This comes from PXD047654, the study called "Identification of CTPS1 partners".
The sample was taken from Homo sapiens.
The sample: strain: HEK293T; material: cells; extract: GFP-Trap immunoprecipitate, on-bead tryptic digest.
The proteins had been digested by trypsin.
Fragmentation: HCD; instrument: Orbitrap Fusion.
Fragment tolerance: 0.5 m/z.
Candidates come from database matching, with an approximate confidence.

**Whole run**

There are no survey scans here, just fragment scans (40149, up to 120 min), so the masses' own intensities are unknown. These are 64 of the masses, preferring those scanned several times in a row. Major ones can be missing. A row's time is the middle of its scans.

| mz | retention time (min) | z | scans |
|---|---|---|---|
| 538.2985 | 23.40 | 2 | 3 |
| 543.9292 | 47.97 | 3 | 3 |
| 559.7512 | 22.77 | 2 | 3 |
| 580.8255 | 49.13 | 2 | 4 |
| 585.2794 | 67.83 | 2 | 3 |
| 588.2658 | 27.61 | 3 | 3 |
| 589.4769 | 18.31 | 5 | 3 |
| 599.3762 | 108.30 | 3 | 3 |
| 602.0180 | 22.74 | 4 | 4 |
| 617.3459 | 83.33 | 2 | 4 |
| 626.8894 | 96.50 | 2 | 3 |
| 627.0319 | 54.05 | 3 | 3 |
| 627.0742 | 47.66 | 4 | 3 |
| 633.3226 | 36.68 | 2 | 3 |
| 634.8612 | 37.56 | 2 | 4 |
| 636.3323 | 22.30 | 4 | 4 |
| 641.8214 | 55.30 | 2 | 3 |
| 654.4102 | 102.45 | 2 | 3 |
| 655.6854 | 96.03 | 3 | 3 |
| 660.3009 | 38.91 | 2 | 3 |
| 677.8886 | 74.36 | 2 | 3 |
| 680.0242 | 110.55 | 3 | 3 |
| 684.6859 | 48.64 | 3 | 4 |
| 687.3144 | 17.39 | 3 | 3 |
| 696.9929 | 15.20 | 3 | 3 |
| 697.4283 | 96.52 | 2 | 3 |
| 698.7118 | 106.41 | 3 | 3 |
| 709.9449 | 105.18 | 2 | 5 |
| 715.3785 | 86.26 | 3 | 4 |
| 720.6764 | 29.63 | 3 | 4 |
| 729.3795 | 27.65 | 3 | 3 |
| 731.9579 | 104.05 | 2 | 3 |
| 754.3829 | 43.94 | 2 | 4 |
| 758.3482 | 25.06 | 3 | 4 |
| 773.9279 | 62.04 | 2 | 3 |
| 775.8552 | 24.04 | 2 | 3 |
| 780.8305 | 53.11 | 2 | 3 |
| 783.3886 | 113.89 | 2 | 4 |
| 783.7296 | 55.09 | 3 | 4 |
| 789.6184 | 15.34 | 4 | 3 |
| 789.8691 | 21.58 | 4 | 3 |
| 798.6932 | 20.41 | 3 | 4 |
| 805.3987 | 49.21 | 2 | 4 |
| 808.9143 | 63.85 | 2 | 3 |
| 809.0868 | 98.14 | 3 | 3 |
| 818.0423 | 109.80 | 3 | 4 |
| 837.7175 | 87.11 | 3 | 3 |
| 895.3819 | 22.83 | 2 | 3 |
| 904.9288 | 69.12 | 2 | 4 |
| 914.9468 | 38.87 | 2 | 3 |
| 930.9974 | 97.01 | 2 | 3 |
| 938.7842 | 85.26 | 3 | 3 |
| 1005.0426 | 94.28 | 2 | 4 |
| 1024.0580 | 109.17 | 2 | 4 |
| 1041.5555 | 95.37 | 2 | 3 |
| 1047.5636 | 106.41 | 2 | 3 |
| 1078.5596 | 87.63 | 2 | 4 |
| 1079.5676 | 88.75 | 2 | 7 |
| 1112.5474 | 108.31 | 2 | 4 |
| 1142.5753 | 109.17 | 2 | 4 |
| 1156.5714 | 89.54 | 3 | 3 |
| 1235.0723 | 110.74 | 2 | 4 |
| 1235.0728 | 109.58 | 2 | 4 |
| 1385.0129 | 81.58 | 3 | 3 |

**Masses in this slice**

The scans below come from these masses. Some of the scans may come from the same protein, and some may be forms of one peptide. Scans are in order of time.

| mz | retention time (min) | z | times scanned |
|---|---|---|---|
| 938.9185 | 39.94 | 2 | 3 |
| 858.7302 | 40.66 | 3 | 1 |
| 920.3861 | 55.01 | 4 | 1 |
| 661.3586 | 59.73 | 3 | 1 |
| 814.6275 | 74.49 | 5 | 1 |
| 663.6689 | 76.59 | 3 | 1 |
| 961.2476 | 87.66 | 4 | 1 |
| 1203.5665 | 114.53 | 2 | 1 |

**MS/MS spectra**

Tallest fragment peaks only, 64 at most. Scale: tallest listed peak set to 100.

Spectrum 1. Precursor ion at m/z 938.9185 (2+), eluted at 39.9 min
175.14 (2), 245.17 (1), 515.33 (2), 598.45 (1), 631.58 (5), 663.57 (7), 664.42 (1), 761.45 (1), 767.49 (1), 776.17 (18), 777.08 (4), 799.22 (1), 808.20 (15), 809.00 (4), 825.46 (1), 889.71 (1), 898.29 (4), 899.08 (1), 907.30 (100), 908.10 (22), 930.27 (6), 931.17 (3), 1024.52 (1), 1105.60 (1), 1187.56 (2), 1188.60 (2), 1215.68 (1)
Best hit: FDSSDRSAWYM(ox)GPVSR
Estimated probability: 0.90
Alternatives: n/a
Protein: Crk-like protein (CRKL, P46109)
Annotation:
175.14 2 y1
245.17 1 n/a
515.33 2 y5
598.45 1 n/a
631.58 5 n/a
663.57 7 y11^2
664.42 1 n/a
761.45 1 n/a
767.49 1 n/a
776.17 18 n/a
777.08 4 n/a
799.22 1 n/a
808.20 15 y14^2
809.00 4 n/a
825.46 1 y7
889.71 1 n/a
898.29 4 n/a
899.08 1 n/a
907.30 100 n/a
908.10 22 n/a
930.27 6 n/a
931.17 3 n/a
1024.52 1 n/a
1105.60 1 n/a
1187.56 2 a10
1188.60 2 n/a
1215.68 1 n/a

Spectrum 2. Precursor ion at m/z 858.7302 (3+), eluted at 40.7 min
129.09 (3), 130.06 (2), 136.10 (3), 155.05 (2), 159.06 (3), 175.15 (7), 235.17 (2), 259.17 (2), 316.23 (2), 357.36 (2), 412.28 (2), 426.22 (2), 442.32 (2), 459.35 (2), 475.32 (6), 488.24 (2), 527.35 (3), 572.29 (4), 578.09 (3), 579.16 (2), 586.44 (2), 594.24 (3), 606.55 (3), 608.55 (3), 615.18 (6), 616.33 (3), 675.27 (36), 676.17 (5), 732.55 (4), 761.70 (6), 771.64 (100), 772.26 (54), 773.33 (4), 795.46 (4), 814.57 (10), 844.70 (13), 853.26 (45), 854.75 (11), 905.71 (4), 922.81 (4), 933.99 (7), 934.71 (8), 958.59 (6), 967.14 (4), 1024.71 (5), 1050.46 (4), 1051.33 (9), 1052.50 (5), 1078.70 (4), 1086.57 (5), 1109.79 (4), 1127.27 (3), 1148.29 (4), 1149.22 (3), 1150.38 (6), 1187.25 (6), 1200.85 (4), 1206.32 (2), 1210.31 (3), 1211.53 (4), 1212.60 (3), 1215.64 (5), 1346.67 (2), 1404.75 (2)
Best hit: FDSSDRSAWYMGPVSRQEAQTR
Estimated probability: 0.99
Alternatives: n/a
Protein: Crk-like protein (CRKL, P46109)
Annotation:
129.09 3 n/a
130.06 2 n/a
136.10 3 imm(Y)
155.05 2 n/a
159.06 3 imm(W)
175.15 7 y1
235.17 2 a2
259.17 2 y2-NH3
316.23 2 n/a
357.36 2 n/a
412.28 2 n/a
426.22 2 n/a
442.32 2 n/a
459.35 2 n/a
475.32 6 y4
488.24 2 n/a
527.35 3 n/a
572.29 4 n/a
578.09 3 n/a
579.16 2 n/a
586.44 2 n/a
594.24 3 n/a
606.55 3 n/a
608.55 3 b10^2
615.18 6 n/a
616.33 3 n/a
675.27 36 y17^3
676.17 5 n/a
732.55 4 y6
761.70 6 n/a
771.64 100 y20^3
772.26 54 n/a
773.33 4 n/a
795.46 4 b7
814.57 10 n/a
844.70 13 n/a
853.26 45 n/a
854.75 11 y14^2
905.71 4 n/a
922.81 4 n/a
933.99 7 y16^2
934.71 8 n/a
958.59 6 y8-NH3
967.14 4 n/a
1024.71 5 n/a
1050.46 4 b18^2
1051.33 9 n/a
1052.50 5 n/a
1078.70 4 n/a
1086.57 5 n/a
1109.79 4 n/a
1127.27 3 n/a
1148.29 4 n/a
1149.22 3 n/a
1150.38 6 n/a
1187.25 6 n/a
1200.85 4 b21^2
1206.32 2 n/a
1210.31 3 n/a
1211.53 4 n/a
1212.60 3 n/a
1215.64 5 b10
1346.67 2 b11
1404.75 2 n/a

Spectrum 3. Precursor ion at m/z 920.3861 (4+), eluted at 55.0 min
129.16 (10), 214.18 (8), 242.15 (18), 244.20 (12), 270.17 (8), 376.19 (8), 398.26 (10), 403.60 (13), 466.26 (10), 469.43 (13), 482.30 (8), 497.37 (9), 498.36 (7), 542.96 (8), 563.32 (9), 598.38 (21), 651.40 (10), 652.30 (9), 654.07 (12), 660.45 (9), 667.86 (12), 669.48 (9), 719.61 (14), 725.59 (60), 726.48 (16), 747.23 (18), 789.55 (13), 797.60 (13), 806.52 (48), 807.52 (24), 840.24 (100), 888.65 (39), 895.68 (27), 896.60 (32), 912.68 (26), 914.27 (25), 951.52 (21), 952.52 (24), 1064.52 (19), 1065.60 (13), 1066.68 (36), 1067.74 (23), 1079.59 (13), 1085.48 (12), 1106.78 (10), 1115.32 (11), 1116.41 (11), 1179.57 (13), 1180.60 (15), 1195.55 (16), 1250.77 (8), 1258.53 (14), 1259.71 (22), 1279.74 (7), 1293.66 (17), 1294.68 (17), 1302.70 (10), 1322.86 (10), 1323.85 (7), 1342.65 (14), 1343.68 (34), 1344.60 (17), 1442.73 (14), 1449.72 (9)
Best hit: not identified

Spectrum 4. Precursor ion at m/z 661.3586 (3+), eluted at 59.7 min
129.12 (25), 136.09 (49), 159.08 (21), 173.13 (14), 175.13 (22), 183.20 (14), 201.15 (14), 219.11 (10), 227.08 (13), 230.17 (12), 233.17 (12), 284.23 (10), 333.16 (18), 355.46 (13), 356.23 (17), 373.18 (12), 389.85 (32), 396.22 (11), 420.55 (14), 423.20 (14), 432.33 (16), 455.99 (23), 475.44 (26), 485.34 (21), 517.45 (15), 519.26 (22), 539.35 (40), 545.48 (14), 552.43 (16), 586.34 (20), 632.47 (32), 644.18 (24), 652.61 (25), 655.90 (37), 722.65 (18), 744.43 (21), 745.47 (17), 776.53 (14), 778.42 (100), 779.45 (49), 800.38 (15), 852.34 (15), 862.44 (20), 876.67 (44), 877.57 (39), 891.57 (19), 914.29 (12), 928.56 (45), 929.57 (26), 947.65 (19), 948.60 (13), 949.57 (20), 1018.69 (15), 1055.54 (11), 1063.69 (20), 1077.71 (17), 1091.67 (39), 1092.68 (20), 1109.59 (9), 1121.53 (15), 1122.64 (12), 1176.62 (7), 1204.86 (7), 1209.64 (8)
Best hit: TQTVRGTLAYLPEEYIK
Estimated probability: 0.99
Alternatives: n/a
Protein: Interleukin-1 receptor-associated kinase 1 (IRAK1, P51617)
Annotation:
129.12 25 y1-H2O
136.09 49 imm(Y)
159.08 21 n/a
173.13 14 n/a
175.13 22 n/a
183.20 14 n/a
201.15 14 n/a
219.11 10 n/a
227.08 13 n/a
230.17 12 b2
233.17 12 n/a
284.23 10 n/a
333.16 18 n/a
355.46 13 n/a
356.23 17 n/a
373.18 12 n/a
389.85 32 y6^2
396.22 11 n/a
420.55 14 n/a
423.20 14 y3
432.33 16 n/a
455.99 23 b9-H2O^2
475.44 26 n/a
485.34 21 n/a
517.45 15 n/a
519.26 22 n/a
539.35 40 n/a
545.48 14 n/a
552.43 16 y4
586.34 20 b5
632.47 32 n/a
644.18 24 n/a
652.61 25 n/a
655.90 37 n/a
722.65 18 n/a
744.43 21 b7
745.47 17 n/a
776.53 14 n/a
778.42 100 y6
779.45 49 y6 iso1
800.38 15 n/a
852.34 15 n/a
862.44 20 n/a
876.67 44 y15^2
877.57 39 n/a
891.57 19 y7
914.29 12 n/a
928.56 45 b9
929.57 26 b9 iso1
947.65 19 n/a
948.60 13 n/a
949.57 20 n/a
1018.69 15 n/a
1055.54 11 n/a
1063.69 20 n/a
1077.71 17 n/a
1091.67 39 b10
1092.68 20 b10 iso1
1109.59 9 n/a
1121.53 15 n/a
1122.64 12 n/a
1176.62 7 a11
1204.86 7 b11
1209.64 8 n/a

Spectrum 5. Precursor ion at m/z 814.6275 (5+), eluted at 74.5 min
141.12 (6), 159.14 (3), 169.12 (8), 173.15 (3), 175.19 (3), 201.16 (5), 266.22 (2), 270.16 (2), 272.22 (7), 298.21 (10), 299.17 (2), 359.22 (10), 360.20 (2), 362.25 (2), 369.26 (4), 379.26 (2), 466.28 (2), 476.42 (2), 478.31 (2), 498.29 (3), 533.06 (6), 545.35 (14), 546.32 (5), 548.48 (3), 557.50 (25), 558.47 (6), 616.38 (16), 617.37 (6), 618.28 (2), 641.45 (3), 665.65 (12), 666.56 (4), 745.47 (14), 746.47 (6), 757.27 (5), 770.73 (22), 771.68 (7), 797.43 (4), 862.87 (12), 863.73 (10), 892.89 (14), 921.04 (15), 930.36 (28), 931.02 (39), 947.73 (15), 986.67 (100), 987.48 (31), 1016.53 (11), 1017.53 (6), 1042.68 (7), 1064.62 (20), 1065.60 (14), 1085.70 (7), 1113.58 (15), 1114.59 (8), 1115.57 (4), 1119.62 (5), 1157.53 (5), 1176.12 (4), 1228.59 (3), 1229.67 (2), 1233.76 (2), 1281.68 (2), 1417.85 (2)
Best hit: ARDIITAWHPPAPLPSPGTTAPRPSSIPAPAEAEAWSPR
Estimated probability: 0.99
Alternatives: n/a
Protein: Interleukin-1 receptor-associated kinase 1 (IRAK1, P51617)
Annotation:
141.12 6 n/a
159.14 3 imm(W)
169.12 8 n/a
173.15 3 n/a
175.19 3 y1
201.16 5 n/a
266.22 2 n/a
270.16 2 n/a
272.22 7 y2
298.21 10 n/a
299.17 2 n/a
359.22 10 y3
360.20 2 y3 iso1
362.25 2 n/a
369.26 4 n/a
379.26 2 n/a
466.28 2 n/a
476.42 2 n/a
478.31 2 n/a
498.29 3 n/a
533.06 6 b9^2
545.35 14 y4
546.32 5 y4 iso1
548.48 3 n/a
557.50 25 y10^2
558.47 6 n/a
616.38 16 y5
617.37 6 y5 iso1
618.28 2 n/a
641.45 3 y12^2
665.65 12 b12^2
666.56 4 n/a
745.47 14 y6
746.47 6 y6 iso1
757.27 5 n/a
770.73 22 b14^2
771.68 7 n/a
797.43 4 n/a
862.87 12 n/a
863.73 10 n/a
892.89 14 b26^3
921.04 15 n/a
930.36 28 b27^3
931.02 39 n/a
947.73 15 n/a
986.67 100 y19-H2O^2 or b29^3
987.48 31 n/a
1016.53 11 y9
1017.53 6 y9 iso1
1042.68 7 n/a
1064.62 20 b9
1065.60 14 b9 iso1
1085.70 7 n/a
1113.58 15 y10
1114.59 8 y10 iso1
1115.57 4 n/a
1119.62 5 n/a
1157.53 5 n/a
1176.12 4 n/a
1228.59 3 n/a
1229.67 2 n/a
1233.76 2 n/a
1281.68 2 y12
1417.85 2 n/a

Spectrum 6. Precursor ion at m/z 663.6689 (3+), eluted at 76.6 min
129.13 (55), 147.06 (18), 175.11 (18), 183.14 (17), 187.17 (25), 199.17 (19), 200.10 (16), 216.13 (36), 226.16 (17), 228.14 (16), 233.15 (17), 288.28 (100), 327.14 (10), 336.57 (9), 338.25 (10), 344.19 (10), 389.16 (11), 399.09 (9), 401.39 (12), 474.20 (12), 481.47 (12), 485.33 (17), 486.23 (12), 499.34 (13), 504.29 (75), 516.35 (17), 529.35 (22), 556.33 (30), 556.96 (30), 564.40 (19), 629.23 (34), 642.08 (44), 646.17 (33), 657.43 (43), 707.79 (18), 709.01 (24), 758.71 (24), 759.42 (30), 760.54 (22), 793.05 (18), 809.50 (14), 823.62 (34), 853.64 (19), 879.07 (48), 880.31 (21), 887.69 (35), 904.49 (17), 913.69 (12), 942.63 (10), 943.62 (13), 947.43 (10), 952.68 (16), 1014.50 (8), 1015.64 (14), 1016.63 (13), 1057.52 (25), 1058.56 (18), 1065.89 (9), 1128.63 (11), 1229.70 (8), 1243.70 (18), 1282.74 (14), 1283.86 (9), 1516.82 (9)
Best hit: SQQESWDLEEKLLDIR
Estimated probability: 0.99
Alternatives: n/a
Protein: Centromere protein H (CENPH, Q9H3R5)
Annotation:
129.13 55 n/a
147.06 18 n/a
175.11 18 y1
183.14 17 n/a
187.17 25 n/a
199.17 19 b2-NH3
200.10 16 n/a
216.13 36 b2
226.16 17 n/a
228.14 16 n/a
233.15 17 n/a
288.28 100 y2
327.14 10 b3-NH3
336.57 9 n/a
338.25 10 n/a
344.19 10 b3
389.16 11 n/a
399.09 9 n/a
401.39 12 n/a
474.20 12 n/a
481.47 12 n/a
485.33 17 n/a
486.23 12 n/a
499.34 13 y4-NH3 or y8-H2O^2
504.29 75 n/a
516.35 17 y4
529.35 22 n/a
556.33 30 n/a
556.96 30 n/a
564.40 19 n/a
629.23 34 y5
642.08 44 n/a
646.17 33 n/a
657.43 43 n/a
707.79 18 n/a
709.01 24 n/a
758.71 24 n/a
759.42 30 n/a
760.54 22 n/a
793.05 18 n/a
809.50 14 n/a
823.62 34 y13^2
853.64 19 n/a
879.07 48 n/a
880.31 21 n/a
887.69 35 y14^2
904.49 17 n/a
913.69 12 n/a
942.63 10 y15-H2O^2
943.62 13 n/a
947.43 10 n/a
952.68 16 n/a
1014.50 8 n/a
1015.64 14 y8
1016.63 13 n/a
1057.52 25 n/a
1058.56 18 n/a
1065.89 9 n/a
1128.63 11 y9
1229.70 8 n/a
1243.70 18 y10
1282.74 14 n/a
1283.86 9 n/a
1516.82 9 y12

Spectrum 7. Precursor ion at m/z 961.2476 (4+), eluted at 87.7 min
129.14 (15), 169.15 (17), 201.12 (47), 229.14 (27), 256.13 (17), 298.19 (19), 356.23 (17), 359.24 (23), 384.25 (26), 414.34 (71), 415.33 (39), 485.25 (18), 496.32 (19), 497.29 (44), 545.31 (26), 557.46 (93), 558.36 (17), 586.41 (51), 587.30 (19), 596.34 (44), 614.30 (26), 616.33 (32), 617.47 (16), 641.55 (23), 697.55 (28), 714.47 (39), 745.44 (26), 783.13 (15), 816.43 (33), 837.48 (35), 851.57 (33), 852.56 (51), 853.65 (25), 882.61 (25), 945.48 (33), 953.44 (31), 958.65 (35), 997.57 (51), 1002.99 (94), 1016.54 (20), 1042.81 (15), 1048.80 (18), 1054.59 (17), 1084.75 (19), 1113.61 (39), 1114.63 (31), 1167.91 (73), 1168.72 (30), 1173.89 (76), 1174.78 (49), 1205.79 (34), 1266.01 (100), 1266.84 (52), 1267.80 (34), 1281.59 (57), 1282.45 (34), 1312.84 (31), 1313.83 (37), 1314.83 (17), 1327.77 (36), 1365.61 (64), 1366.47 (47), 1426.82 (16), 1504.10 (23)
Relative to scan 5, the neutral mass is about 227.14 Da lighter. The peaks in common include that scan's y4, y5, y6, y9, y10, y10^2, y12 and y12^2. Moved by the same mass: scan 5's b9 to 837.48 (b7 here).
Best hit: DIITAWHPPAPLPSPGTTAPRPSSIPAPAEAEAWSPR
Estimated probability: 0.90
Alternatives: n/a
Protein: Interleukin-1 receptor-associated kinase 1 (IRAK1, P51617)
Annotation:
129.14 15 n/a
169.15 17 n/a
201.12 47 a2
229.14 27 b2
256.13 17 n/a
298.19 19 n/a
356.23 17 n/a
359.24 23 y3
384.25 26 n/a
414.34 71 n/a
415.33 39 n/a
485.25 18 n/a
496.32 19 b5-H2O
497.29 44 n/a
545.31 26 y4
557.46 93 y10^2
558.36 17 n/a
586.41 51 n/a
587.30 19 n/a
596.34 44 n/a
614.30 26 n/a
616.33 32 y5
617.47 16 y5 iso1
641.55 23 y12^2
697.55 28 n/a
714.47 39 n/a
745.44 26 y6
783.13 15 y23^3
816.43 33 y7
837.48 35 b7
851.57 33 n/a
852.56 51 n/a
853.65 25 n/a
882.61 25 n/a
945.48 33 y8
953.44 31 n/a
958.65 35 n/a
997.57 51 n/a
1002.99 94 n/a
1016.54 20 y9
1042.81 15 n/a
1048.80 18 n/a
1054.59 17 n/a
1084.75 19 n/a
1113.61 39 y10
1114.63 31 y10 iso1
1167.91 73 y34^3
1168.72 30 n/a
1173.89 76 y23^2
1174.78 49 n/a
1205.79 34 n/a
1266.01 100 y25^2
1266.84 52 n/a
1267.80 34 n/a
1281.59 57 y12
1282.45 34 y12 iso1
1312.84 31 b12
1313.83 37 n/a
1314.83 17 n/a
1327.77 36 n/a
1365.61 64 b27^2
1366.47 47 n/a
1426.82 16 n/a
1504.10 23 n/a

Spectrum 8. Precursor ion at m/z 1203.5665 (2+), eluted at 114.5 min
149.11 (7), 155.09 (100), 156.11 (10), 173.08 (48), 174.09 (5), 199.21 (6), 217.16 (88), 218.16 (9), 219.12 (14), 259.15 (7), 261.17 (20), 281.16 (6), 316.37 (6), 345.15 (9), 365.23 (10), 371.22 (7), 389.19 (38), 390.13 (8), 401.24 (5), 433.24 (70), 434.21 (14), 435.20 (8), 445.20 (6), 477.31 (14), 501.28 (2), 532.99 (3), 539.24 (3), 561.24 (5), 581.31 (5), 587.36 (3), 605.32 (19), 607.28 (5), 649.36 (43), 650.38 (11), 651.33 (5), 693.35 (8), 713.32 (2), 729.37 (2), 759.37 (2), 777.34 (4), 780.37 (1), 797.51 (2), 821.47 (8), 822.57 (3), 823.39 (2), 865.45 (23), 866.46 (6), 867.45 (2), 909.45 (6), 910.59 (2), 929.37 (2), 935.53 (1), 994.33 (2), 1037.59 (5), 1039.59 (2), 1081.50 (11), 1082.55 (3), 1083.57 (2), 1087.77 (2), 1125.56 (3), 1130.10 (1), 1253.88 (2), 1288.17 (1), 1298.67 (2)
Best hit: not identified

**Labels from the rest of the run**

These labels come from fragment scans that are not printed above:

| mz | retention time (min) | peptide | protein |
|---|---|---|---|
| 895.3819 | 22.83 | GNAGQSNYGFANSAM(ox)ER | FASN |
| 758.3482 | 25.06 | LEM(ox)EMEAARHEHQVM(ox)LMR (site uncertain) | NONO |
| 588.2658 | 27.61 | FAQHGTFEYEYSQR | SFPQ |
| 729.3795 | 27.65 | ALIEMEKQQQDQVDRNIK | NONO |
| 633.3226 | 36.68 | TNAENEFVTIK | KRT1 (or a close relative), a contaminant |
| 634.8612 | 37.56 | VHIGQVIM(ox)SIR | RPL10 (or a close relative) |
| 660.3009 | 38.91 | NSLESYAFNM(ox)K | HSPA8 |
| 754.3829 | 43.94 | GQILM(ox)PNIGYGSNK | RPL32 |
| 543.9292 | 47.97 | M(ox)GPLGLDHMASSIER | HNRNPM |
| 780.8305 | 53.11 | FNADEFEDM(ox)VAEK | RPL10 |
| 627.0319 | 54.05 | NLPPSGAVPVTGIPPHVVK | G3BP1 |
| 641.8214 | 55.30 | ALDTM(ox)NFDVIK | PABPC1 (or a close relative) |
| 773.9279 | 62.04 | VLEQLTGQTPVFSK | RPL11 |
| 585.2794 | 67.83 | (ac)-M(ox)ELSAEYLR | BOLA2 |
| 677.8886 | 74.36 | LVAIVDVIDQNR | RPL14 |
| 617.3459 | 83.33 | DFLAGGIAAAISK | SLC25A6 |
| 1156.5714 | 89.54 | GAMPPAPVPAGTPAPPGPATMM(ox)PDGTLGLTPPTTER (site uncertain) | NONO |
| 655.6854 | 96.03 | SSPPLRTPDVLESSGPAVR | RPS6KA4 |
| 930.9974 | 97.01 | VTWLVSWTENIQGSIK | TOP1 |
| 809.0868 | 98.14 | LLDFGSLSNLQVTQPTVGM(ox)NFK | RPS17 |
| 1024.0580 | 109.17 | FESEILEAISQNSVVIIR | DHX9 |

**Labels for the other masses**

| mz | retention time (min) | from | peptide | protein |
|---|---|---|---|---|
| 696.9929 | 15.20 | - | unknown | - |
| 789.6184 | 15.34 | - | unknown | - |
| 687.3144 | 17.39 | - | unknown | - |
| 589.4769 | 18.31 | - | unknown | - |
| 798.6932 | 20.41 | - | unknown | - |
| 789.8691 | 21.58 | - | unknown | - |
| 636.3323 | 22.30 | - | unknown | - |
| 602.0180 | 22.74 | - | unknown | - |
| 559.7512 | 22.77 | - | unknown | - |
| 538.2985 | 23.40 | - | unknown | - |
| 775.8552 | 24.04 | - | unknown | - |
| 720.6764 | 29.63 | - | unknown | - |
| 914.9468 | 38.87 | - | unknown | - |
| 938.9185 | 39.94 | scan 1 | FDSSDRSAWYM(ox)GPVSR | CRKL |
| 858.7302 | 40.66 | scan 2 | FDSSDRSAWYMGPVSRQEAQTR | CRKL |
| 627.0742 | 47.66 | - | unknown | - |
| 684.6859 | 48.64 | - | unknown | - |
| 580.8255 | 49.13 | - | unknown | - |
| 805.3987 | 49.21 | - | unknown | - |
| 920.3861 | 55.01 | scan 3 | unknown | - |
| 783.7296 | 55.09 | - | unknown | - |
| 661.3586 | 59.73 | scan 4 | TQTVRGTLAYLPEEYIK | IRAK1 |
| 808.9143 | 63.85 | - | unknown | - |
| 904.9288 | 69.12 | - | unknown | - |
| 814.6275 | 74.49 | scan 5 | ARDIITAWHPPAPLPSPGTTAPRPSSIPAPAEAEAWSPR | IRAK1 |
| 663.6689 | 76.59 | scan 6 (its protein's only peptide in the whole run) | SQQESWDLEEKLLDIR | CENPH (rests on one peptide) |
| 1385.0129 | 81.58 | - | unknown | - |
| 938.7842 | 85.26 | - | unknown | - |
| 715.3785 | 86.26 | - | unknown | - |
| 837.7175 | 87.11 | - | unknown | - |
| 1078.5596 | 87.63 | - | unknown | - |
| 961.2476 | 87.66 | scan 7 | DIITAWHPPAPLPSPGTTAPRPSSIPAPAEAEAWSPR | IRAK1 |
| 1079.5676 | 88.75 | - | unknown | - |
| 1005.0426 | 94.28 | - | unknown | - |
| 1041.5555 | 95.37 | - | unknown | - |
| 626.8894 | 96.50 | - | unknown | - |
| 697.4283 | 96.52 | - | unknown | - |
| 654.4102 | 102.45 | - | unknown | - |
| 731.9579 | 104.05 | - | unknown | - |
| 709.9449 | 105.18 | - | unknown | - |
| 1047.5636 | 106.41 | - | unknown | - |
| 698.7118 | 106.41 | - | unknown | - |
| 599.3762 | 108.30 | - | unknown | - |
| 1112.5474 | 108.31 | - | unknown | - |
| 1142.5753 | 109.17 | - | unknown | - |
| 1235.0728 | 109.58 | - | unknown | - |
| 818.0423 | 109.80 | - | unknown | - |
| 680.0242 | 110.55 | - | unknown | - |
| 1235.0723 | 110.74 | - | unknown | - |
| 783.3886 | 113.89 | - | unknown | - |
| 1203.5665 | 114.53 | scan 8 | unknown | - |

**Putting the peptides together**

- Scans 1 and 2: 2 peptides of Crk-like protein (CRKL, P46109). These scans cover residues 6-27 of its 303 residues.
- Scans 4, 5 and 7: 3 peptides of Interleukin-1 receptor-associated kinase 1 (IRAK1, P51617). These scans cover residues 95-133 and 381-397 of its 712 residues.